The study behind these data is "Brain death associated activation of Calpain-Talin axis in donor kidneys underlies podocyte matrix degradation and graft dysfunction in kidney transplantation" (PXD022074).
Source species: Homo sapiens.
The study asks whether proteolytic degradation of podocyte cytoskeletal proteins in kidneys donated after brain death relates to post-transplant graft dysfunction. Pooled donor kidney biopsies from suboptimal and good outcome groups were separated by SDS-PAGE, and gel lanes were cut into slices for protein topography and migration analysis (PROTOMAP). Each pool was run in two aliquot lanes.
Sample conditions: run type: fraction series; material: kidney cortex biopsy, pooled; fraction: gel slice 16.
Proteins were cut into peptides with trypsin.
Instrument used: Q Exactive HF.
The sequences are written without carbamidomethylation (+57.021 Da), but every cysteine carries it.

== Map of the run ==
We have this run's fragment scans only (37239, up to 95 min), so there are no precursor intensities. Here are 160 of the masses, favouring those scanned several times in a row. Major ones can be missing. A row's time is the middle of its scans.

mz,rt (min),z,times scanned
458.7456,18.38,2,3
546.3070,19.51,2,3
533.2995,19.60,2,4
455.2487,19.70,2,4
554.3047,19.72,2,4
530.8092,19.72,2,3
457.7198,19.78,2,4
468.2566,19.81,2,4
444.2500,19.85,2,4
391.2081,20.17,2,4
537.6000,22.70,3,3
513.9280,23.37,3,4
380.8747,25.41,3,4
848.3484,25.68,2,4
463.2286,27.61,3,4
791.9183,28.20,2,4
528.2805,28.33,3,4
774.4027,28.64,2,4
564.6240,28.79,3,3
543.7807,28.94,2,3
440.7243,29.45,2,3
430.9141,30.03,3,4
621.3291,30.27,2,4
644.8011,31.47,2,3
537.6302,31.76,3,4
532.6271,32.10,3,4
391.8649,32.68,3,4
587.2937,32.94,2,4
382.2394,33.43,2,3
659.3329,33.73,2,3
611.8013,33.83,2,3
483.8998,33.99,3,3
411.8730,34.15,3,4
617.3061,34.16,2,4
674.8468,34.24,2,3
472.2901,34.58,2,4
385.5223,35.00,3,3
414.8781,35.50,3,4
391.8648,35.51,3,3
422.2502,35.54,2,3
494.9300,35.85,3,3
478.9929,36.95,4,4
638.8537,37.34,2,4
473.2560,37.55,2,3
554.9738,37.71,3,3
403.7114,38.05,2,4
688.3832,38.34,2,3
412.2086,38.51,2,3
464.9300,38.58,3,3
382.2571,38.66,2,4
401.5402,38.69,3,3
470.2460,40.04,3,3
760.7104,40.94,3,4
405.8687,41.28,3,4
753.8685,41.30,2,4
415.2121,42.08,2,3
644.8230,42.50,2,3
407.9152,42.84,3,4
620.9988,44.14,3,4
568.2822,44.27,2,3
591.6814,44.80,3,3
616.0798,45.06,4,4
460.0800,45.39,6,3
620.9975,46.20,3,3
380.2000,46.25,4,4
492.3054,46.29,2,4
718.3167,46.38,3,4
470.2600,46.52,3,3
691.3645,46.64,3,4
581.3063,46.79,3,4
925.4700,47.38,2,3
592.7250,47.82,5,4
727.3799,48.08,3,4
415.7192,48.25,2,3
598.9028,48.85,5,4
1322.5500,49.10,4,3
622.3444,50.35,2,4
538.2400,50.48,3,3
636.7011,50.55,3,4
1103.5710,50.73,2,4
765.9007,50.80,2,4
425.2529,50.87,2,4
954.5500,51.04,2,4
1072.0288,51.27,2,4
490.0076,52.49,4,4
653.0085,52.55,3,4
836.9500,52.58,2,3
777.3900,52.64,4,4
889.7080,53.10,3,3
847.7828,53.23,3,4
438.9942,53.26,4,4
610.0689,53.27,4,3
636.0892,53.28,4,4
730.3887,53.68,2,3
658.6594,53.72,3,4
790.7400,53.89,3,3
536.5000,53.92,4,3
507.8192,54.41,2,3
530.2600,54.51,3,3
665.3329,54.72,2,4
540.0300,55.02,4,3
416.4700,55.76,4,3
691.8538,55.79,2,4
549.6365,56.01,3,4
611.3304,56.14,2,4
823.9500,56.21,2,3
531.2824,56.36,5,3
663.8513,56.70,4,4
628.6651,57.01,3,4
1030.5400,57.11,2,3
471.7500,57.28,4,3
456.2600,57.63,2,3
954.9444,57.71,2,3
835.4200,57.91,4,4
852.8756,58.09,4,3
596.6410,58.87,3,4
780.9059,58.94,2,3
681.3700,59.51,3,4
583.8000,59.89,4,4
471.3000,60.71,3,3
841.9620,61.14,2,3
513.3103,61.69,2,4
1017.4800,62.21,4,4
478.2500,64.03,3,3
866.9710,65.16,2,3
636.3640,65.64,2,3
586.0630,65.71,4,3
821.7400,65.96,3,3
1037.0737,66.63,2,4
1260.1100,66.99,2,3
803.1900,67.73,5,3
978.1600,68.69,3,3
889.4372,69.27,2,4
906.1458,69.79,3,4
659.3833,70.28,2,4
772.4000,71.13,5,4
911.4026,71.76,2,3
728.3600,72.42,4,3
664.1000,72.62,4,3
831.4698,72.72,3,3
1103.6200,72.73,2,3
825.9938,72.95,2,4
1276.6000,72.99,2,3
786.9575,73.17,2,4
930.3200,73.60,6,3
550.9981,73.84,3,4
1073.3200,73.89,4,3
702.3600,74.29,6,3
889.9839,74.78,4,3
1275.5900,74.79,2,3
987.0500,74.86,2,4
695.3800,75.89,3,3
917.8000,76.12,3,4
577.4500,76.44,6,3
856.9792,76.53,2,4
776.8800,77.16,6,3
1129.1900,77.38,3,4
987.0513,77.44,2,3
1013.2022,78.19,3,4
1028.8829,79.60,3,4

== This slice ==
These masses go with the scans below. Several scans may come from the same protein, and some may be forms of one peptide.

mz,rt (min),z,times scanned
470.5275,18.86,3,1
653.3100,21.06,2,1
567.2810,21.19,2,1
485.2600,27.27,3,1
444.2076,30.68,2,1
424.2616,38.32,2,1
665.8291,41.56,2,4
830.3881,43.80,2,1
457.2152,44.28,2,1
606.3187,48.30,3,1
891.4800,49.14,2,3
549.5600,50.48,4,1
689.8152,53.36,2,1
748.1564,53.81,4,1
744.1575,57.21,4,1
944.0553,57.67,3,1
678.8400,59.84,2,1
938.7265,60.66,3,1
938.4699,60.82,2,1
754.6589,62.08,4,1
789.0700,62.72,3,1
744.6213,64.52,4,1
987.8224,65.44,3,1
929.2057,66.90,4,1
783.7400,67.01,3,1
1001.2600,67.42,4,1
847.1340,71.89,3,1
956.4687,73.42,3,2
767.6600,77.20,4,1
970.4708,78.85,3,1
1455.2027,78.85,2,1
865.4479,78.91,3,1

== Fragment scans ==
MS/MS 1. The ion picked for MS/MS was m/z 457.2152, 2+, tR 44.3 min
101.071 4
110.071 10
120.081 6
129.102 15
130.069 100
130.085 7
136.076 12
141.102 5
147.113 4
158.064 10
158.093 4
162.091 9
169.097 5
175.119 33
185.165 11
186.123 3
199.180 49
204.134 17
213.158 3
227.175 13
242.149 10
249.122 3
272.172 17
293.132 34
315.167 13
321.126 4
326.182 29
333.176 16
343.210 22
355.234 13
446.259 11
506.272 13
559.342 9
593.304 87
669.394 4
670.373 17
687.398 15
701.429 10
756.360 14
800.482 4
Peptide candidates:
1. (+26.02)-MYSYPAR | 85%
2. another sequence or form | 15%
Protein: Heterogeneous nuclear ribonucleoproteins C1/C2 (HNRNPC, P07910)
Peak annotations: 175.119 -> y1, 343.210 -> y3, 506.272 -> y4, 593.304 -> y5, 756.360 -> y6, 158.064 -> b1, 321.126 -> b2, 158.093 -> y1-NH3, 326.182 -> y3-NH3, 130.069 -> a1, 293.132 -> a2, 141.102 -> int(PA-CO), 169.097 -> int(PA), 136.076 -> Y immonium

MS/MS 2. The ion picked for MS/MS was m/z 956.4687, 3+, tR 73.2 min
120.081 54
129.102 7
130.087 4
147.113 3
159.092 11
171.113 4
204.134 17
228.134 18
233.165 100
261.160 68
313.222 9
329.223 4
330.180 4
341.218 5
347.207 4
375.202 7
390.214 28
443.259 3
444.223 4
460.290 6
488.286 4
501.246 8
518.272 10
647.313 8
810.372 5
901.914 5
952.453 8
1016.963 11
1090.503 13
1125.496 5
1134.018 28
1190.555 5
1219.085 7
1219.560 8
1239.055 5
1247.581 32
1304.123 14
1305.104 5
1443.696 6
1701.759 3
Peptide candidates:
1. LFIGGLSFETTEESLRNYYEQWGK | 99%
Protein: Heterogeneous nuclear ribonucleoproteins A2/B1 (HNRNPA2B1, P22626)
Peak annotations: 147.113 -> y1, 204.134 -> y2, 390.214 -> y3, 518.272 -> y4, 647.313 -> y5, 810.372 -> y6, 1443.696 -> y11, 901.914 -> y14^2, 952.453 -> y15^2, 1016.963 -> y16^2, 1090.503 -> y17^2, 1134.018 -> y18^2, 1190.555 -> y19^2, 1219.085 -> y20^2, 1247.581 -> y21^2, 1304.123 -> y22^2, 261.160 -> b2, 488.286 -> b5, 129.102 -> y1-H2O, 130.087 -> y1-NH3, 501.246 -> y4-NH3, 1125.496 -> y18-NH3^2, 1239.055 -> y21-NH3^2, 233.165 -> a2, 460.290 -> a5, 171.113 -> int(IG), 228.134 -> int(IGG), 341.218 -> int(IGGL), 375.202 -> int(FIGG), 120.081 -> F immonium, 159.092 -> W immonium

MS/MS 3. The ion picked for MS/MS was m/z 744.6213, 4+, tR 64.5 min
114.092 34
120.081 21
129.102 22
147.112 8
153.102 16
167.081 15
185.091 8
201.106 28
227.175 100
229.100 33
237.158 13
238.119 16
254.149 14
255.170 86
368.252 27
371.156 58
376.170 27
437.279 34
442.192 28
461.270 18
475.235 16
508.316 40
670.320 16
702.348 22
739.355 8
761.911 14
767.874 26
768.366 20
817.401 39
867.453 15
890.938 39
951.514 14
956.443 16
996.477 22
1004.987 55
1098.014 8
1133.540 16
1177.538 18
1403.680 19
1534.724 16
Peptide candidates:
1. (+42.01)-VIISAPSADAPMFVMGVNHEKYDNSLK | 85%
2. another sequence or form | 15%
Protein: Glyceraldehyde-3-phosphate dehydrogenase (GAPDH, P04406)
Peak annotations: 147.112 -> y1, 461.270 -> y4, 739.355 -> y6, 867.453 -> y7, 1133.540 -> y9, 1403.680 -> y12, 702.348 -> y12^2, 1534.724 -> y13, 767.874 -> y13^2, 817.401 -> y14^2, 890.938 -> y15^2, 956.443 -> y16^2, 1004.987 -> y17^2, 670.320 -> y17^3, 1098.014 -> y19^2, 255.170 -> b2, 368.252 -> b3, 129.102 -> y1-H2O, 996.477 -> y17-NH3^2, 237.158 -> b2-H2O, 437.279 -> b4-H2O, 508.316 -> b5-H2O, 114.092 -> a1, 227.175 -> a2, 167.081 -> int(PS-H2O), 185.091 -> int(PS), 201.106 -> int(PM-CO), 229.100 -> int(PM), 371.156 -> int(PSAD), 376.170 -> int(PMF), 442.192 -> int(PSADA), 475.235 -> int(PMFV), 120.081 -> F immonium

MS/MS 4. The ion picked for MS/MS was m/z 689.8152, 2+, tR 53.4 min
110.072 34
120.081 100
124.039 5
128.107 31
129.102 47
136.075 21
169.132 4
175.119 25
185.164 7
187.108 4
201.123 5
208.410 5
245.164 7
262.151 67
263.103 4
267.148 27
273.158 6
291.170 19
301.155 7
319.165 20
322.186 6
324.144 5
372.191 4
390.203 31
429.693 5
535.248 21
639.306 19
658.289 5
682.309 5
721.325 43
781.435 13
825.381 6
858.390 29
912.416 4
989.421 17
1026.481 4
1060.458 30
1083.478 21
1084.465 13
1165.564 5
Peptide candidates:
1. (+42.01)-IYAMHWGTDSR | 85%
2. another sequence or form | 15%
Protein: Guanine nucleotide-binding protein G(I)/G(S)/G(T) subunit beta-2 (GNB2, P62879) (or a close relative)
Peak annotations: 175.119 -> y1, 262.151 -> y2, 535.248 -> y5, 721.325 -> y6, 858.390 -> y7, 429.693 -> y7^2, 989.421 -> y8, 1060.458 -> y9, 319.165 -> b2, 390.203 -> b3, 658.289 -> b5, 301.155 -> b2-H2O, 372.191 -> b3-H2O, 128.107 -> a1, 291.170 -> a2, 324.144 -> int(HW), 110.072 -> H immonium, 136.075 -> Y immonium

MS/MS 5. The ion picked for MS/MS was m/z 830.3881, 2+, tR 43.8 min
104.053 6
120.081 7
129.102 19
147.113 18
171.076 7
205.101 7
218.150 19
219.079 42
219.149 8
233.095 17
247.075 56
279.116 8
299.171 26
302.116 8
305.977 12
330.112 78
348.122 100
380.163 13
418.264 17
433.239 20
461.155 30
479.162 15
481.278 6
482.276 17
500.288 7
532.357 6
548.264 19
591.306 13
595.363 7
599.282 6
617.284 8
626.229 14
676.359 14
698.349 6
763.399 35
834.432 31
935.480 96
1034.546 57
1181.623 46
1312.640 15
Peptide candidates:
1. DMTMFVTASKDNTAK | 99%
Protein: Eukaryotic translation initiation factor 3 subunit I (EIF3I, Q13347)
Peak annotations: 147.113 -> y1, 218.150 -> y2, 433.239 -> y4, 548.264 -> y5, 676.359 -> y6, 763.399 -> y7, 834.432 -> y8, 935.480 -> y9, 1034.546 -> y10, 1181.623 -> y11, 591.306 -> y11^2, 1312.640 -> y12, 247.075 -> b2, 348.122 -> b3, 479.162 -> b4, 626.229 -> b5, 129.102 -> y1-H2O, 698.349 -> y13-H2O^2, 330.112 -> b3-H2O, 461.155 -> b4-H2O, 219.079 -> a2, 205.101 -> int(MT-CO), 233.095 -> int(MT), 279.116 -> int(MF), 380.163 -> int(TMF), 104.053 -> M immonium, 120.081 -> F immonium

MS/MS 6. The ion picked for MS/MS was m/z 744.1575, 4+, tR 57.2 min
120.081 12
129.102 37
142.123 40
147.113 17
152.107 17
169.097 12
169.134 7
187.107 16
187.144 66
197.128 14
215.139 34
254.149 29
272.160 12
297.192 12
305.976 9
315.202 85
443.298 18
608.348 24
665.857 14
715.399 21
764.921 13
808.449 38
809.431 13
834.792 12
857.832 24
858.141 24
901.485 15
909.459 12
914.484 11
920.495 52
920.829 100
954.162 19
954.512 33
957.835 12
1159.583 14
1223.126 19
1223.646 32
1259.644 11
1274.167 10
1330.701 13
Peptide candidates:
1. LTGMAFRVPTANVSVVDLTCRLEKPAK | 90%
Protein: Glyceraldehyde-3-phosphate dehydrogenase (GAPDH, P04406)
Peak annotations: 147.113 -> y1, 315.202 -> y3, 443.298 -> y4, 608.348 -> y10^2, 1330.701 -> y11, 665.857 -> y11^2, 715.399 -> y12^2, 764.921 -> y13^2, 808.449 -> y14^2, 901.485 -> y24^3, 920.495 -> y25^3, 954.162 -> y26^3, 215.139 -> b2, 272.160 -> b3, 1259.644 -> b12, 129.102 -> y1-H2O, 297.192 -> y3-H2O, 197.128 -> b2-H2O, 254.149 -> b3-H2O, 187.144 -> a2, 169.097 -> int(PA), 187.107 -> int(VS), 120.081 -> F immonium, 920.829 -> y25^3 13C

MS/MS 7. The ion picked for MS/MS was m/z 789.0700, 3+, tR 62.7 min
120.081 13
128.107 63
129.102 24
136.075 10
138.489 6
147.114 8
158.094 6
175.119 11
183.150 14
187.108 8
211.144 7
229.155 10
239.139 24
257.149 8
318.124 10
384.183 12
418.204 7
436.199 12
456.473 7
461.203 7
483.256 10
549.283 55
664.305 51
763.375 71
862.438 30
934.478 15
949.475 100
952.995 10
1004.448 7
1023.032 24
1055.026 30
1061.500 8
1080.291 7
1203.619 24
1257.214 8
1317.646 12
Peptide candidates:
1. (+42.01)-LTGM(+15.99)AFRVPTANVSVVDLTCR | 85%
2. another sequence or form | 15%
Protein: Glyceraldehyde-3-phosphate dehydrogenase (GAPDH, P04406)
Peak annotations: 175.119 -> y1, 436.199 -> y3, 549.283 -> y4, 664.305 -> y5, 763.375 -> y6, 862.438 -> y7, 949.475 -> y8, 952.995 -> y17^2, 1055.026 -> y19^2, 257.149 -> b2, 461.203 -> b4, 418.204 -> b7^2, 934.478 -> b8, 1203.619 -> b11, 1317.646 -> b12, 158.094 -> y1-NH3, 318.124 -> y2-NH3, 1023.032 -> y19-CH4SO^2, 239.139 -> b2-H2O, 128.107 -> a1, 229.155 -> a2, 187.108 -> int(VS), 384.183 -> int(PTAN), 483.256 -> int(PTANV), 120.081 -> F immonium

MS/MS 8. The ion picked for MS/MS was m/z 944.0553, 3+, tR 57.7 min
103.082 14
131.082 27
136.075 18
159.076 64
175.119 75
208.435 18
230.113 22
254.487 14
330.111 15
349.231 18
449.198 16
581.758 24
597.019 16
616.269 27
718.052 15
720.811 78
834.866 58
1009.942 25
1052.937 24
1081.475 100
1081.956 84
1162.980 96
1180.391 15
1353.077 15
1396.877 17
Peptide candidates:
1. SAAEM(+15.99)YGSSFDLDYDFQRDYYDR | 90%
Protein: a variant or close relative of Heterogeneous nuclear ribonucleoproteins C1/C2 (HNRNPC, P07910)
Peak annotations: 175.119 -> y1, 616.269 -> y4, 581.758 -> y8^2, 720.811 -> y10^2, 834.866 -> y12^2, 1052.937 -> y16^2, 1081.475 -> y17^2, 1162.980 -> y18^2, 159.076 -> b2, 230.113 -> b3, 131.082 -> a2, 136.075 -> Y immonium

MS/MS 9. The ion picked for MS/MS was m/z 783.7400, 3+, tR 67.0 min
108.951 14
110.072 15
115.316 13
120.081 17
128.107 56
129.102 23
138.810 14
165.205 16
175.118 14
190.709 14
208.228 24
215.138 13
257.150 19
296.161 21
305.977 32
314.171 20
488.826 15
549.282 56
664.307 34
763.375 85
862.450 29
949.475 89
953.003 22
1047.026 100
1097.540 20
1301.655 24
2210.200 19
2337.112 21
Relative to scan 7, the neutral mass is about 15.99 Da lighter. Recurring here: scan 7's b2, y1, y4, y5, y6, y7, y8 and y17^2. Moved by the same mass, divided by the ion's charge: scan 7's b12 to 1301.655, y19^2 to 1047.026.
Peptide candidates:
1. (+42.01)-LTGMAFRVPTANVSVVDLTCR | 85%
2. another sequence or form | 15%
Protein: Glyceraldehyde-3-phosphate dehydrogenase (GAPDH, P04406)
Peak annotations: 175.118 -> y1, 549.282 -> y4, 664.307 -> y5, 763.375 -> y6, 862.450 -> y7, 949.475 -> y8, 953.003 -> y17^2, 1047.026 -> y19^2, 1097.540 -> y20^2, 257.150 -> b2, 314.171 -> b3, 1301.655 -> b12, 296.161 -> b3-H2O, 128.107 -> a1, 215.138 -> int(LT), 120.081 -> F immonium

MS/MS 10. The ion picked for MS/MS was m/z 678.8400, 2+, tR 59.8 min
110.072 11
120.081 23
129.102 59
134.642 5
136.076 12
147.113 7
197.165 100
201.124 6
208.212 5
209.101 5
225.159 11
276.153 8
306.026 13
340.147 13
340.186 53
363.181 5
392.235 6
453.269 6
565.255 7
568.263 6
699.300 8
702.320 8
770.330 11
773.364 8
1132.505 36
Peptide candidates:
1. (+26.02)-VVDLMAHMASKE | 85%
2. another sequence or form | 15%
Protein: Glyceraldehyde-3-phosphate dehydrogenase (GAPDH, P04406)
Peak annotations: 276.153 -> y2, 363.181 -> y3, 565.255 -> y5, 702.320 -> y6, 773.364 -> y7, 1132.505 -> y10, 225.159 -> b2, 340.186 -> b3, 453.269 -> b4, 197.165 -> a2, 209.101 -> int(AH), 110.072 -> H immonium

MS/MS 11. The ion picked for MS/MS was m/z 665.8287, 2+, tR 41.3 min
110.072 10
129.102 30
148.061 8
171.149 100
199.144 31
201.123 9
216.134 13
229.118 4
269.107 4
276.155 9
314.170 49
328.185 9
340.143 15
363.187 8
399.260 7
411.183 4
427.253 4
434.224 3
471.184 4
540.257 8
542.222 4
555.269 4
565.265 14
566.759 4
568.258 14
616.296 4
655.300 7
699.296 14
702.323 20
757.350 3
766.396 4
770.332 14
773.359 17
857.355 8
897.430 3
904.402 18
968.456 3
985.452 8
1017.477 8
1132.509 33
Compared with scan 10, this peptide measures about 26.02 Da lighter. Recurring here: that scan's y2, y3, y5, y6, y7 and y10. Moved by the same mass: that scan's b3 to 314.170, b4 to 427.253.
Peptide candidates:
1. VVDLMAHMASKE | 99%
Protein: Glyceraldehyde-3-phosphate dehydrogenase (GAPDH, P04406)
Peak annotations: 148.061 -> y1, 276.155 -> y2, 363.187 -> y3, 434.224 -> y4, 565.265 -> y5, 702.323 -> y6, 773.359 -> y7, 904.402 -> y8, 1017.477 -> y9, 1132.509 -> y10, 566.759 -> y10^2, 616.296 -> y11^2, 199.144 -> b2, 314.170 -> b3, 427.253 -> b4, 766.396 -> b7, 897.430 -> b8, 171.149 -> a2, 399.260 -> a4, 201.123 -> int(DL-CO), 216.134 -> int(SK), 229.118 -> int(DL), 269.107 -> int(HM), 328.185 -> int(VDL), 340.143 -> int(MAH), 411.183 -> int(AHMA), 471.184 -> int(MAHM), 110.072 -> H immonium

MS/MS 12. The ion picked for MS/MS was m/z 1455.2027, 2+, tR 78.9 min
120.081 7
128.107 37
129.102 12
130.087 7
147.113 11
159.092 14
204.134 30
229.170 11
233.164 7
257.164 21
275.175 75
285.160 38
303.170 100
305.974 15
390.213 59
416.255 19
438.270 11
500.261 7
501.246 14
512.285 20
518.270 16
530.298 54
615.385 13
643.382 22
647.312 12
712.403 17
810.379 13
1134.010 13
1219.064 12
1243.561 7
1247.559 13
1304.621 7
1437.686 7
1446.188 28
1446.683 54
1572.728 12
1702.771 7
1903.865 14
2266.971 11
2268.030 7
Relative to scan 2, this peptide measures about 42.01 Da heavier. Shared peaks include scan 2's y2, y3, y4, y5, y6, y18^2, y20^2 and y21^2. Moved by the same mass: that scan's b2 to 303.170, b5 to 530.298.
Peptide candidates:
1. (+42.01)-LFIGGLSFETTEESLRNYYEQWGK | 90%
Protein: Heterogeneous nuclear ribonucleoproteins A2/B1 (HNRNPA2B1, P22626)
Peak annotations: 147.113 -> y1, 204.134 -> y2, 390.213 -> y3, 518.270 -> y4, 647.312 -> y5, 810.379 -> y6, 1572.728 -> y12, 1903.865 -> y15, 1134.010 -> y18^2, 1219.064 -> y20^2, 1247.559 -> y21^2, 303.170 -> b2, 416.255 -> b3, 530.298 -> b5, 643.382 -> b6, 129.102 -> y1-H2O, 130.087 -> y1-NH3, 500.261 -> y4-H2O, 501.246 -> y4-NH3, 285.160 -> b2-H2O, 512.285 -> b5-H2O, 712.403 -> b7-H2O, 128.107 -> a1, 275.175 -> a2, 615.385 -> a6, 1446.188 -> precursor-H2O^2, 1446.683 -> precursor-NH3^2, 120.081 -> F immonium, 159.092 -> W immonium

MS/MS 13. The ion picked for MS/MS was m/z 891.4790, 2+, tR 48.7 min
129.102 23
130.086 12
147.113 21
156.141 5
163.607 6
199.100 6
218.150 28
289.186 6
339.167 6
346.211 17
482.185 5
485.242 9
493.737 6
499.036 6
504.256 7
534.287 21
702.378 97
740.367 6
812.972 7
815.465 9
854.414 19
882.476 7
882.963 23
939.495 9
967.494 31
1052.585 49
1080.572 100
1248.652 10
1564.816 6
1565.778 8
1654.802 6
Peptide candidates:
1. (+42.01)-DGRGALQNIIPASTGAAK | 75%
2. another sequence or form | 25%
Protein: Glyceraldehyde-3-phosphate dehydrogenase (GAPDH, P04406), if the peptide is right
Peak annotations: 147.113 -> y1, 218.150 -> y2, 289.186 -> y3, 346.211 -> y4, 534.287 -> y6, 702.378 -> y8, 815.465 -> y9, 812.972 -> y17^2, 740.367 -> b7, 854.414 -> b8, 967.494 -> b9, 1080.572 -> b10, 1248.652 -> b12, 1564.816 -> b16, 129.102 -> y1-H2O, 130.086 -> y1-NH3, 939.495 -> a9, 1052.585 -> a10, 882.476 -> precursor-H2O^2, 882.963 -> precursor-NH3^2

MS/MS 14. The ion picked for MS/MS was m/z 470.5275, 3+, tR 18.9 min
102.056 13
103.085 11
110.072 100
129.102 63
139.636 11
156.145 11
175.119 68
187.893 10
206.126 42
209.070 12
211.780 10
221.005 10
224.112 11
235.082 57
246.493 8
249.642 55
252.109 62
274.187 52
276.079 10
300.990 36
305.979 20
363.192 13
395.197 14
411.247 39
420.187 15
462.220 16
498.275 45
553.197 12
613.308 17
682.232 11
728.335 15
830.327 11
Peptide candidates:
1. NHEGDEDDSHVR | 99%
Protein: E3 ubiquitin-protein ligase CHIP (STUB1, Q9UNE7)
Peak annotations: 175.119 -> y1, 274.187 -> y2, 411.247 -> y3, 206.126 -> y3^2, 498.275 -> y4, 249.642 -> y4^2, 613.308 -> y5, 728.335 -> y6, 252.109 -> b2, 553.197 -> b5, 682.232 -> b6, 420.187 -> y7-H2O^2, 235.082 -> b2-NH3, 224.112 -> a2, 102.056 -> E immonium, 110.072 -> H immonium

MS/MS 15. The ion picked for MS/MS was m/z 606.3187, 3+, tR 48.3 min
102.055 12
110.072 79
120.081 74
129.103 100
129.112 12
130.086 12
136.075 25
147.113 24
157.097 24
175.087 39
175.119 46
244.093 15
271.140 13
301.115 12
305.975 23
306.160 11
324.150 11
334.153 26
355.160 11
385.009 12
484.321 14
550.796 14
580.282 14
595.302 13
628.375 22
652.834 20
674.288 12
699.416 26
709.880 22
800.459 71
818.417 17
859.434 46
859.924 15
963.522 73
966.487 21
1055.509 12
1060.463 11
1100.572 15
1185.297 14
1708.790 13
Peptide candidates:
1. VGNELGFHYTASGPLVR | 99%
Protein: Lipoyl synthase, mitochondrial (LIAS, O43766)
Peak annotations: 175.119 -> y1, 484.321 -> y4, 628.375 -> y6, 699.416 -> y7, 800.459 -> y8, 963.522 -> y9, 1100.572 -> y10, 550.796 -> y10^2, 652.834 -> y12^2, 859.434 -> y16^2, 157.097 -> b2, 271.140 -> b3, 129.103 -> a2, 244.093 -> int(NE), 301.115 -> int(GNE), 102.055 -> E immonium, 110.072 -> H immonium, 120.081 -> F immonium, 129.112 -> R immonium, 136.075 -> Y immonium

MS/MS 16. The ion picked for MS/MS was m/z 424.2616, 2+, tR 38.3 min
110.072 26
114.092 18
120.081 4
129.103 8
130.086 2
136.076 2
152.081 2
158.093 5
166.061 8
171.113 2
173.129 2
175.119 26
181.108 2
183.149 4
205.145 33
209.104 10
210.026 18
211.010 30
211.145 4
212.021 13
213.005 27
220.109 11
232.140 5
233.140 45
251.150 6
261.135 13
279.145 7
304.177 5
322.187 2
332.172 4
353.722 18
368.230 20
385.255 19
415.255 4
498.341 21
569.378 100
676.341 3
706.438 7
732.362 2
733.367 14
Peptide candidates:
1. (+42.01)-VHAIPLR | 90%
Protein: Guanine nucleotide-binding protein G(I)/G(S)/G(T) subunit beta-2 (GNB2, P62879) (or a close relative)
Peak annotations: 175.119 -> y1, 385.255 -> y3, 498.341 -> y4, 569.378 -> y5, 706.438 -> y6, 353.722 -> y6^2, 279.145 -> b2, 232.140 -> b4^2, 158.093 -> y1-NH3, 368.230 -> y3-NH3, 261.135 -> b2-H2O, 332.172 -> b3-H2O, 114.092 -> a1, 251.150 -> a2, 322.187 -> a3, 415.255 -> precursor-H2O^2, 181.108 -> int(HA-CO), 183.149 -> int(IP-CO), 209.104 -> int(HA), 211.145 -> int(IP), 110.072 -> H immonium

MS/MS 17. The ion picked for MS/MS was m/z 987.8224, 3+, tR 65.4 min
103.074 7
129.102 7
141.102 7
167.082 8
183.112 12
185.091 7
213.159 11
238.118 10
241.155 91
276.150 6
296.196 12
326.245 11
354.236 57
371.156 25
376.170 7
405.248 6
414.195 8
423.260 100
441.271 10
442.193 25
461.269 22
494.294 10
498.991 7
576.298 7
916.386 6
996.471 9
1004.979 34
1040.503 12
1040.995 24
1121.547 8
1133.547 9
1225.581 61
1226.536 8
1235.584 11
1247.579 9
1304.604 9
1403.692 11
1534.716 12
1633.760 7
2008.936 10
Peptide candidates:
1. (+27.99)-VIISAPSADAPMFVMGVNHEKYDNSLK | 40%
2. another sequence or form | 60%
Protein: Glyceraldehyde-3-phosphate dehydrogenase (GAPDH, P04406), if the peptide is right
Peak annotations: 461.269 -> y4, 576.298 -> y5, 1133.547 -> y9, 1247.579 -> y10, 1403.692 -> y12, 1534.716 -> y13, 1633.760 -> y14, 2008.936 -> y17, 1004.979 -> y17^2, 1040.503 -> y18^2, 1225.581 -> y22^2, 1304.604 -> y24^2, 241.155 -> b2, 354.236 -> b3, 441.271 -> b4, 129.102 -> y1-H2O, 996.471 -> y17-NH3^2, 423.260 -> b4-H2O, 494.294 -> b5-H2O, 213.159 -> a2, 326.245 -> a3, 167.082 -> int(PS-H2O), 185.091 -> int(PS), 371.156 -> int(PSAD), 376.170 -> int(PMF), 442.193 -> int(PSADA), 1040.995 -> y18^2 13C

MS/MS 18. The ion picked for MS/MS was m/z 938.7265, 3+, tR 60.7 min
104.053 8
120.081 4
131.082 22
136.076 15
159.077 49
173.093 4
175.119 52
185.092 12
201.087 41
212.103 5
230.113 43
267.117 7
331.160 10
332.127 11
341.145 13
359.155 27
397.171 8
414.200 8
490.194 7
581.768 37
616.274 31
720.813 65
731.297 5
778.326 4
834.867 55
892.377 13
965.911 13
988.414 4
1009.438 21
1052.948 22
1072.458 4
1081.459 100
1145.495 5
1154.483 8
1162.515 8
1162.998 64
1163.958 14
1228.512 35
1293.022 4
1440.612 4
Relative to scan 8, the neutral mass is about 15.99 Da lighter. Recurring here: that scan's y1, y4, y8^2, y10^2, y12^2, y16^2, y17^2 and y18^2.
Peptide candidates:
1. SAAEMYGSSFDLDYDFQRDYYDR | 99%
Protein: a variant or close relative of Heterogeneous nuclear ribonucleoproteins C1/C2 (HNRNPC, P07910)
Peak annotations: 175.119 -> y1, 616.274 -> y4, 731.297 -> y5, 1162.515 -> y8, 581.768 -> y8^2, 1440.612 -> y10, 720.813 -> y10^2, 778.326 -> y11^2, 834.867 -> y12^2, 892.377 -> y13^2, 965.911 -> y14^2, 1009.438 -> y15^2, 1052.948 -> y16^2, 1081.459 -> y17^2, 1162.998 -> y18^2, 1228.512 -> y19^2, 1293.022 -> y20^2, 159.077 -> b2, 230.113 -> b3, 359.155 -> b4, 490.194 -> b5, 1145.495 -> y8-NH3, 1072.458 -> y17-H2O^2, 1154.483 -> y18-NH3^2, 212.103 -> b3-H2O, 341.145 -> b4-H2O, 131.082 -> a2, 331.160 -> a4, 173.093 -> int(AE-CO), 201.087 -> int(AE), 332.127 -> int(AEM), 104.053 -> M immonium, 120.081 -> F immonium, 136.076 -> Y immonium

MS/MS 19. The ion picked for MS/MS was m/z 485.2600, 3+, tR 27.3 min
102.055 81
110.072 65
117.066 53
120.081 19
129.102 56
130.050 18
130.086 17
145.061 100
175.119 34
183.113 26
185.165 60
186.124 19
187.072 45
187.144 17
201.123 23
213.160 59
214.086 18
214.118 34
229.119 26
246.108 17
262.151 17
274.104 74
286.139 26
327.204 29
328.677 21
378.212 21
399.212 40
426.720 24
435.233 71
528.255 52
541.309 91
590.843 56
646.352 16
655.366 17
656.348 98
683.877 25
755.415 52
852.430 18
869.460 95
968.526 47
Peptide candidates:
1. SGEVLVNVKEHSR | 90%
Protein: Eukaryotic translation initiation factor 3 subunit I (EIF3I, Q13347)
Peak annotations: 175.119 -> y1, 262.151 -> y2, 399.212 -> y3, 528.255 -> y4, 656.348 -> y5, 328.677 -> y5^2, 755.415 -> y6, 378.212 -> y6^2, 869.460 -> y7, 435.233 -> y7^2, 968.526 -> y8, 541.309 -> y9^2, 590.843 -> y10^2, 655.366 -> y11^2, 683.877 -> y12^2, 145.061 -> b2, 274.104 -> b3, 852.430 -> y7-NH3, 426.720 -> y7-NH3^2, 117.066 -> a2, 246.108 -> a3, 185.165 -> int(VL-CO), 186.124 -> int(VN-CO), 187.072 -> int(GE), 201.123 -> int(EV-CO), 213.160 -> int(VL), 214.118 -> int(VN), 229.119 -> int(EV), 286.139 -> int(GEV), 327.204 -> int(LVN), 102.055 -> E immonium, 110.072 -> H immonium

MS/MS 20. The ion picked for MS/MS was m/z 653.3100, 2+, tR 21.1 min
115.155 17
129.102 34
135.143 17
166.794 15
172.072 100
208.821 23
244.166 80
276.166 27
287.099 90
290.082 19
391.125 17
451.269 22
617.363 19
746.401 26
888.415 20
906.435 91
Peptide candidates:
1. NGDICETSGKPK | 99%
Protein: Survival motor neuron protein (SMN1, Q16637)
Peak annotations: 244.166 -> y2, 617.363 -> y6, 746.401 -> y7, 906.435 -> y8, 172.072 -> b2, 287.099 -> b3, 129.102 -> y1-H2O, 290.082 -> int(CE), 391.125 -> int(CET)

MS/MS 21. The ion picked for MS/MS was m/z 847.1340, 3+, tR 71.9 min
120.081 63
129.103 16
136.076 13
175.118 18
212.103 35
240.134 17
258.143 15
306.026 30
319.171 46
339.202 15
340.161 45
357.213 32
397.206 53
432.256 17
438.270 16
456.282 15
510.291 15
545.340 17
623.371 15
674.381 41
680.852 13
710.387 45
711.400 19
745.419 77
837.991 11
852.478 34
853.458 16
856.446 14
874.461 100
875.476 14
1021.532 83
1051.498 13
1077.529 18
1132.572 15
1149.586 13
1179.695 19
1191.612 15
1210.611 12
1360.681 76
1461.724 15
Peptide candidates:
1. EKVVPLADIITPNQFEAELLSGR | 99%
Protein: Pyridoxal kinase (PDXK, O00764)
Peak annotations: 175.118 -> y1, 319.171 -> y3, 432.256 -> y4, 545.340 -> y5, 674.381 -> y6, 745.419 -> y7, 874.461 -> y8, 1021.532 -> y9, 1149.586 -> y10, 1360.681 -> y12, 680.852 -> y12^2, 1461.724 -> y13, 258.143 -> b2, 357.213 -> b3, 456.282 -> b4, 852.478 -> b8, 1179.695 -> b11, 856.446 -> y8-H2O, 1132.572 -> y10-NH3, 240.134 -> b2-H2O, 339.202 -> b3-H2O, 438.270 -> b4-H2O, 212.103 -> int(PN), 340.161 -> int(PNQ), 397.206 -> int(PLAD), 510.291 -> int(PLADI), 623.371 -> int(PLADII), 120.081 -> F immonium

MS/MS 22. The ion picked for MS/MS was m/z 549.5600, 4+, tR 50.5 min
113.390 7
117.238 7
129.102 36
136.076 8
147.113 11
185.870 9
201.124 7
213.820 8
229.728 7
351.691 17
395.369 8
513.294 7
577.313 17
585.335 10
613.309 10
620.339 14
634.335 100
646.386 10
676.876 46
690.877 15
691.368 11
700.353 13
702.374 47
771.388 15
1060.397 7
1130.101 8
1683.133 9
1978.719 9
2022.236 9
Peptide candidates:
1. LWRDGRGALQNIIPASTGAAK | 90%
Protein: Glyceraldehyde-3-phosphate dehydrogenase (GAPDH, P04406)
Peak annotations: 147.113 -> y1, 702.374 -> y8, 351.691 -> y8^2, 577.313 -> b10^2, 634.335 -> b11^2, 690.877 -> b12^2, 129.102 -> y1-H2O, 201.124 -> y2-NH3

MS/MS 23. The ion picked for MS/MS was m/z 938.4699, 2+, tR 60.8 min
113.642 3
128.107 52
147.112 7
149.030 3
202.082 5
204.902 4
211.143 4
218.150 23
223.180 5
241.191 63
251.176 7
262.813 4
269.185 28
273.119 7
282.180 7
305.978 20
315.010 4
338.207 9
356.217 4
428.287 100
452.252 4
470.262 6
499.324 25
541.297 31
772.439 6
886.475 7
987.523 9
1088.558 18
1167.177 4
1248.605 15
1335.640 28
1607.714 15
Peptide candidates:
1. (+42.01)-IISNASCTTNCLAPLAK | 85%
2. another sequence or form | 15%
Protein: Glyceraldehyde-3-phosphate dehydrogenase (GAPDH, P04406)
Peak annotations: 147.112 -> y1, 218.150 -> y2, 428.287 -> y4, 499.324 -> y5, 772.439 -> y7, 886.475 -> y8, 987.523 -> y9, 1088.558 -> y10, 1248.605 -> y11, 1335.640 -> y12, 269.185 -> b2, 356.217 -> b3, 470.262 -> b4, 541.297 -> b5, 251.176 -> b2-H2O, 338.207 -> b3-H2O, 452.252 -> b4-H2O, 128.107 -> a1, 241.191 -> a2, 202.082 -> int(SN), 211.143 -> int(PL), 273.119 -> int(SNA), 282.180 -> int(LAP)

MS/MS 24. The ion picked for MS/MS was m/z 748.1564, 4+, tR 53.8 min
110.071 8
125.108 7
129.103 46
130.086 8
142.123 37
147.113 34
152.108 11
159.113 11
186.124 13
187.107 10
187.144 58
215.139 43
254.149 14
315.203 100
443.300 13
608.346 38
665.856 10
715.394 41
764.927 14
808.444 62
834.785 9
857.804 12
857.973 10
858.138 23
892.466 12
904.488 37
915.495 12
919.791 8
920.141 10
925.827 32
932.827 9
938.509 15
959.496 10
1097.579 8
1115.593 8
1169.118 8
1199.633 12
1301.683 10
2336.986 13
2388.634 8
Against scan 6, this peptide measures about 16.00 Da heavier. Recurring here: scan 6's y1, y3, y4, y10^2, y11^2, y12^2, y13^2 and y14^2. Shifted by that mass, divided by the ion's charge: that scan's y25^3 to 925.827, y26^3 to 959.496.
Peptide candidates:
1. LTGM(+15.99)AFRVPTANVSVVDLTCRLEKPAK | 99%
Protein: Glyceraldehyde-3-phosphate dehydrogenase (GAPDH, P04406)
Peak annotations: 147.113 -> y1, 315.203 -> y3, 443.300 -> y4, 608.346 -> y10^2, 665.856 -> y11^2, 715.394 -> y12^2, 764.927 -> y13^2, 808.444 -> y14^2, 857.973 -> y15^2, 857.804 -> y23^3, 925.827 -> y25^3, 959.496 -> y26^3, 215.139 -> b2, 892.466 -> b8, 129.103 -> y1-H2O, 130.086 -> y1-NH3, 254.149 -> b3-H2O, 187.144 -> a2, 159.113 -> int(VS-CO), 187.107 -> int(VS), 858.138 -> y23^3 13C

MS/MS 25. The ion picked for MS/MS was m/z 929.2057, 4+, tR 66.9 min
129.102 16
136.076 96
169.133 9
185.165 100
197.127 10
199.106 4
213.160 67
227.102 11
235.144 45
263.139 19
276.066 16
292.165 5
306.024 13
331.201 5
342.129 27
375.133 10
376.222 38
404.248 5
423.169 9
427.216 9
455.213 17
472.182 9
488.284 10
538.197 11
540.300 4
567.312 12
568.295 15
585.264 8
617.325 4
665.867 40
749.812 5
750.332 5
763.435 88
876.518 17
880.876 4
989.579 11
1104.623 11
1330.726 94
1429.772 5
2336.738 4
Peptide candidates:
1. LVYVCDPVLGDKWDGEGSMYVPEDLLPVYKEK | 90%
Protein: Pyridoxal kinase (PDXK, O00764)
Peak annotations: 404.248 -> y3, 567.312 -> y4, 763.435 -> y6, 876.518 -> y7, 1104.623 -> y9, 1330.726 -> y11, 665.867 -> y11^2, 213.160 -> b2, 376.222 -> b3, 129.102 -> y1-H2O, 185.165 -> a2, 169.133 -> int(PV-CO), 197.127 -> int(PV), 199.106 -> int(PE-CO), 227.102 -> int(PE), 235.144 -> int(VY-CO), 263.139 -> int(VY), 276.066 -> int(CD), 292.165 -> int(YK), 342.129 -> int(PED), 375.133 -> int(VCD), 423.169 -> int(YVC), 455.213 -> int(PEDL), 472.182 -> int(VCDP), 488.284 -> int(PVYK), 538.197 -> int(YVCD), 568.295 -> int(PEDLL), 617.325 -> int(PVYKE), 136.076 -> Y immonium

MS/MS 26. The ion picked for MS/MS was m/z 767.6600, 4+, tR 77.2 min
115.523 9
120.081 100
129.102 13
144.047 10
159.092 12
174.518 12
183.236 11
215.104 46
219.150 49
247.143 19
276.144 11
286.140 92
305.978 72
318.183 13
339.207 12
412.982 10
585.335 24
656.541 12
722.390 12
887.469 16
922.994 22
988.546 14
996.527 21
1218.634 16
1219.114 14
Peptide candidates:
1. VDAVFVGTGDLFAAMLLAWTHKHPNNLK picked at isotope +2 | 90%
Protein: Pyridoxal kinase (PDXK, O00764)
Peak annotations: 585.335 -> y5, 722.390 -> y6, 887.469 -> y15^2, 922.994 -> y16^2, 996.527 -> y17^2, 215.104 -> b2, 286.140 -> b3, 129.102 -> y1-H2O, 219.150 -> int(VF-CO), 247.143 -> int(VF), 120.081 -> F immonium, 159.092 -> W immonium

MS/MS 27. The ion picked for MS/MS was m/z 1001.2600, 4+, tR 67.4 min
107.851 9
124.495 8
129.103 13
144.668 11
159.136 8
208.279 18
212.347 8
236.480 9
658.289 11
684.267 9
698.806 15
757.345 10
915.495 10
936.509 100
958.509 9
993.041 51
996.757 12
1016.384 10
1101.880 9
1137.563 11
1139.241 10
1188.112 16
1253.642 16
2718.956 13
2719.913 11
Peptide candidates:
1. VMDMLHSMGPDTVVITSSDLPSPQGSNYLIVLGSQRR picked at isotope +1 | 60%
2. another sequence or form | 40%
Protein: Pyridoxal kinase (PDXK, O00764), if the peptide is right
Peak annotations: 936.509 -> y17^2, 993.041 -> y18^2, 1188.112 -> y22^2, 658.289 -> b12^2, 757.345 -> b14^2, 698.806 -> b13-H2O^2, 996.757 -> precursor-NH3^4

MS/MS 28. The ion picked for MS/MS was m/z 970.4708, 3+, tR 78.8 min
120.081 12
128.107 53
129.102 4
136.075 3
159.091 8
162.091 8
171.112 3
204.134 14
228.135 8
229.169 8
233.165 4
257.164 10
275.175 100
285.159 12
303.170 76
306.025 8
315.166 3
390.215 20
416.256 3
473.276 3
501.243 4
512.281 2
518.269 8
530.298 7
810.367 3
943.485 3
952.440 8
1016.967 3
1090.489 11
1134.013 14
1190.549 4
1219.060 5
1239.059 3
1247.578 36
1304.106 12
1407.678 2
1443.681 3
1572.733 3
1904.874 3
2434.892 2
Same neutral mass as scan 12, in a different charge state and at about the same time. Recurring here: that scan's y2, y3, y4, y6, y12, y18^2, y20^2 and y21^2.
Peptide candidates:
1. (+42.01)-LFIGGLSFETTEESLRNYYEQWGK | 80%
2. another sequence or form | 20%
Protein: Heterogeneous nuclear ribonucleoproteins A2/B1 (HNRNPA2B1, P22626), if the peptide is right
Peak annotations: 204.134 -> y2, 390.215 -> y3, 518.269 -> y4, 810.367 -> y6, 1443.681 -> y11, 1572.733 -> y12, 952.440 -> y15^2, 1016.967 -> y16^2, 1090.489 -> y17^2, 1134.013 -> y18^2, 1190.549 -> y19^2, 1219.060 -> y20^2, 1247.578 -> y21^2, 1304.106 -> y22^2, 303.170 -> b2, 416.256 -> b3, 473.276 -> b4, 530.298 -> b5, 129.102 -> y1-H2O, 501.243 -> y4-NH3, 1239.059 -> y21-NH3^2, 285.159 -> b2-H2O, 512.281 -> b5-H2O, 128.107 -> a1, 275.175 -> a2, 171.112 -> int(IG), 228.135 -> int(IGG), 315.166 -> int(GGLS), 120.081 -> F immonium, 136.075 -> Y immonium, 159.091 -> W immonium

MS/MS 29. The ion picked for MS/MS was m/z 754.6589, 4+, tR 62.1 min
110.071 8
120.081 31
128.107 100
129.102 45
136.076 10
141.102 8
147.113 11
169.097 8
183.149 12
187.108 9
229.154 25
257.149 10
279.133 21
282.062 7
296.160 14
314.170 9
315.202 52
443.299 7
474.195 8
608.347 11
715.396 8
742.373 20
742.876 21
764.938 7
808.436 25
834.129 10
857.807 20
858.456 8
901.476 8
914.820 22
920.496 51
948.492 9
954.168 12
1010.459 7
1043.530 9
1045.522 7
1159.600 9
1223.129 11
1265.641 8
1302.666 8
Peptide candidates:
1. (+42.01)-LTGMAFRVPTANVSVVDLTCRLEKPAK | 40%
2. another sequence or form | 60%
Protein: Glyceraldehyde-3-phosphate dehydrogenase (GAPDH, P04406), if the peptide is right
Peak annotations: 147.113 -> y1, 315.202 -> y3, 443.299 -> y4, 608.347 -> y10^2, 715.396 -> y12^2, 764.938 -> y13^2, 808.436 -> y14^2, 834.129 -> y22^3, 857.807 -> y23^3, 920.496 -> y25^3, 954.168 -> y26^3, 257.149 -> b2, 314.170 -> b3, 129.102 -> y1-H2O, 296.160 -> b3-H2O, 128.107 -> a1, 229.154 -> a2, 141.102 -> int(PA-CO), 169.097 -> int(PA), 187.108 -> int(VS), 120.081 -> F immonium

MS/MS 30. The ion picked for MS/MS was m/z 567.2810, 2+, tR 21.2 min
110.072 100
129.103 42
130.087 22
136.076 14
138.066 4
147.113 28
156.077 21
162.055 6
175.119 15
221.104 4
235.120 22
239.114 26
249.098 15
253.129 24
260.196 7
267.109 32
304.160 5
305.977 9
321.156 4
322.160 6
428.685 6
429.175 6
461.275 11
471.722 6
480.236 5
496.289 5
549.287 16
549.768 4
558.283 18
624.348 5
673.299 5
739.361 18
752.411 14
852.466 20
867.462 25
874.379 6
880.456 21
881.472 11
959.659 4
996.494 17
Relative to scan 3, this peptide measures about 1841.91 Da lighter. Recurring here: that scan's y1, y4, y6 and y7.
Peptide candidates:
1. HEKYDNSLK | 99%
Protein: Glyceraldehyde-3-phosphate dehydrogenase (GAPDH, P04406)
Peak annotations: 147.113 -> y1, 260.196 -> y2, 461.275 -> y4, 739.361 -> y6, 867.462 -> y7, 996.494 -> y8, 267.109 -> b2, 673.299 -> b5, 874.379 -> b7, 129.103 -> y1-H2O, 130.087 -> y1-NH3, 249.098 -> b2-H2O, 428.685 -> b7-H2O^2, 429.175 -> b7-NH3^2, 239.114 -> a2, 558.283 -> precursor-H2O^2, 110.072 -> H immonium, 136.076 -> Y immonium

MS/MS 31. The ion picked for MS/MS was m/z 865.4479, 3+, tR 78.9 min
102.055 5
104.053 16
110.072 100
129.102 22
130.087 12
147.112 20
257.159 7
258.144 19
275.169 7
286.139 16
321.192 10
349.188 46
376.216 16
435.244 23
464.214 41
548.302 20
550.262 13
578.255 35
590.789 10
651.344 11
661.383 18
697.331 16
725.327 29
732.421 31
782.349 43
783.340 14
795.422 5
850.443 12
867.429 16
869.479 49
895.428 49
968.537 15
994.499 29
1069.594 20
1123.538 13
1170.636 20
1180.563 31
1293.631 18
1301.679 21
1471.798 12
Peptide candidates:
1. VIH(+15.99)DN(-17.03)FGIVEGLMTTVHAITATQK | 40%
2. another sequence or form | 60%
Protein: Glyceraldehyde-3-phosphate dehydrogenase (GAPDH, P04406), if the peptide is right
Peak annotations: 147.112 -> y1, 275.169 -> y2, 376.216 -> y3, 548.302 -> y5, 661.383 -> y6, 732.421 -> y7, 869.479 -> y8, 435.244 -> y8^2, 968.537 -> y9, 1069.594 -> y10, 1170.636 -> y11, 1301.679 -> y12, 651.344 -> y12^2, 1471.798 -> y14, 850.443 -> y16^2, 578.255 -> b5, 725.327 -> b6, 782.349 -> b7, 895.428 -> b8, 994.499 -> b9, 1123.538 -> b10, 1180.563 -> b11, 590.789 -> b11^2, 1293.631 -> b12, 129.102 -> y1-H2O, 130.087 -> y1-NH3, 257.159 -> y2-H2O, 258.144 -> y2-NH3, 550.262 -> a5, 697.331 -> a6, 867.429 -> a8, 286.139 -> int(VEG), 102.055 -> E immonium, 104.053 -> M immonium, 110.072 -> H immonium

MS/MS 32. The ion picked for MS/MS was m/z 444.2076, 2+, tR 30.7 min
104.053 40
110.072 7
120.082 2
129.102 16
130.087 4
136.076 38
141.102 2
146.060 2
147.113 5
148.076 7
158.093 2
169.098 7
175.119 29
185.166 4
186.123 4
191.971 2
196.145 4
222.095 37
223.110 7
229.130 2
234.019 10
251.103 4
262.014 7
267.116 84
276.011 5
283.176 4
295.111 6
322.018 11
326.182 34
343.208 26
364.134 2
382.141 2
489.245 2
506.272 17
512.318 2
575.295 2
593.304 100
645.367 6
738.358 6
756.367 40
Against scan 1, the neutral mass is about 26.02 Da lighter. Shared peaks include that scan's y1, y3, y4, y5 and y6. Shifted by that mass: scan 1's b2 to 295.111.
Peptide candidates:
1. MYSYPAR | 99%
Protein: Heterogeneous nuclear ribonucleoproteins C1/C2 (HNRNPC, P07910)
Peak annotations: 175.119 -> y1, 343.208 -> y3, 506.272 -> y4, 593.304 -> y5, 756.367 -> y6, 295.111 -> b2, 382.141 -> b3, 158.093 -> y1-NH3, 229.130 -> y2-NH3, 326.182 -> y3-NH3, 489.245 -> y4-NH3, 575.295 -> y5-H2O, 738.358 -> y6-H2O, 364.134 -> b3-H2O, 267.116 -> a2, 141.102 -> int(PA-CO), 169.098 -> int(PA), 223.110 -> int(YS-CO), 251.103 -> int(YS), 104.053 -> M immonium, 136.076 -> Y immonium

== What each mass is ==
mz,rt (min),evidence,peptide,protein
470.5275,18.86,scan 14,NHEGDEDDSHVR,STUB1
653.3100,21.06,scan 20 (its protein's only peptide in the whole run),NGDICETSGKPK,SMN1 (rests on one peptide)
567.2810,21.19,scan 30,HEKYDNSLK,GAPDH
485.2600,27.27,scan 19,SGEVLVNVKEHSR,EIF3I
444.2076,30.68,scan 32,MYSYPAR,HNRNPC
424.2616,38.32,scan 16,(+42.01)-VHAIPLR,GNB2 (or a close relative)
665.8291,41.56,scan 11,VVDLMAHMASKE,GAPDH
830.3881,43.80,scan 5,DMTMFVTASKDNTAK,EIF3I
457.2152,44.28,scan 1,(+26.02)-MYSYPAR,HNRNPC
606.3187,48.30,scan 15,VGNELGFHYTASGPLVR,LIAS
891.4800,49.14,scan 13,(+42.01)-DGRGALQNIIPASTGAAK (uncertain),"GAPDH, if the peptide is right"
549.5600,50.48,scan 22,LWRDGRGALQNIIPASTGAAK,GAPDH
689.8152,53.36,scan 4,(+42.01)-IYAMHWGTDSR,GNB2 (or a close relative)
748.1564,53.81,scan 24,LTGM(+15.99)AFRVPTANVSVVDLTCRLEKPAK,GAPDH
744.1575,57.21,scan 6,LTGMAFRVPTANVSVVDLTCRLEKPAK,GAPDH
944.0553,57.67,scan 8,SAAEM(+15.99)YGSSFDLDYDFQRDYYDR,a variant or close relative of HNRNPC
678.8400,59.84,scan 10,(+26.02)-VVDLMAHMASKE,GAPDH
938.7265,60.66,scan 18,SAAEMYGSSFDLDYDFQRDYYDR,a variant or close relative of HNRNPC
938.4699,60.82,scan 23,(+42.01)-IISNASCTTNCLAPLAK,GAPDH
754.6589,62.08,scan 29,(+42.01)-LTGMAFRVPTANVSVVDLTCRLEKPAK (only a guess),"GAPDH, if the peptide is right"
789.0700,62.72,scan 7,(+42.01)-LTGM(+15.99)AFRVPTANVSVVDLTCR,GAPDH
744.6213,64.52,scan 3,(+42.01)-VIISAPSADAPMFVMGVNHEKYDNSLK,GAPDH
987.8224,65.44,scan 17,(+27.99)-VIISAPSADAPMFVMGVNHEKYDNSLK (only a guess),"GAPDH, if the peptide is right"
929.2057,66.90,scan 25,LVYVCDPVLGDKWDGEGSMYVPEDLLPVYKEK,PDXK
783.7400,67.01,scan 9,(+42.01)-LTGMAFRVPTANVSVVDLTCR,GAPDH
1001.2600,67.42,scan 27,VMDMLHSMGPDTVVITSSDLPSPQGSNYLIVLGSQRR picked at isotope +1 (uncertain),"PDXK, if the peptide is right"
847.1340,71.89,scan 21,EKVVPLADIITPNQFEAELLSGR,PDXK
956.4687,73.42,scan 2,LFIGGLSFETTEESLRNYYEQWGK,HNRNPA2B1
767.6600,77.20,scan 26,VDAVFVGTGDLFAAMLLAWTHKHPNNLK picked at isotope +2,PDXK
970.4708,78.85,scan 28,(+42.01)-LFIGGLSFETTEESLRNYYEQWGK (uncertain),"HNRNPA2B1, if the peptide is right"
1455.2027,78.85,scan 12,(+42.01)-LFIGGLSFETTEESLRNYYEQWGK,HNRNPA2B1
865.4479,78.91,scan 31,VIH(+15.99)DN(-17.03)FGIVEGLMTTVHAITATQK (only a guess),"GAPDH, if the peptide is right"

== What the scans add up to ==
- Scans 1, 8, 18 and 32: 2 peptides of Heterogeneous nuclear ribonucleoproteins C1/C2 (HNRNPC, P07910) or of its close relatives.
- Scans 3, 6, 7, 9, 10, 11, 22, 23, 24 and 30: 7 peptides of Glyceraldehyde-3-phosphate dehydrogenase (GAPDH, P04406). These scans cover residues 119-162, 195-215, 228-254 and 324-335 of its 335 residues. Scans 13, 17, 29 and 31 may belong here too.
- Scans 4 and 16: 2 peptides of Guanine nucleotide-binding protein G(I)/G(S)/G(T) subunit beta-2 (GNB2, P62879). These scans cover residues 58-68 and 90-96 of its 340 residues. Each could also come from a close relative.
- Scans 5 and 19: 2 peptides of Eukaryotic translation initiation factor 3 subunit I (EIF3I, Q13347). These scans cover residues 177-189 and 199-213 of its 325 residues.
- Scans 21, 25 and 26: 3 peptides of Pyridoxal kinase (PDXK, O00764). These scans cover residues 108-160 and 226-253 of its 312 residues. Scan 27 may belong here too.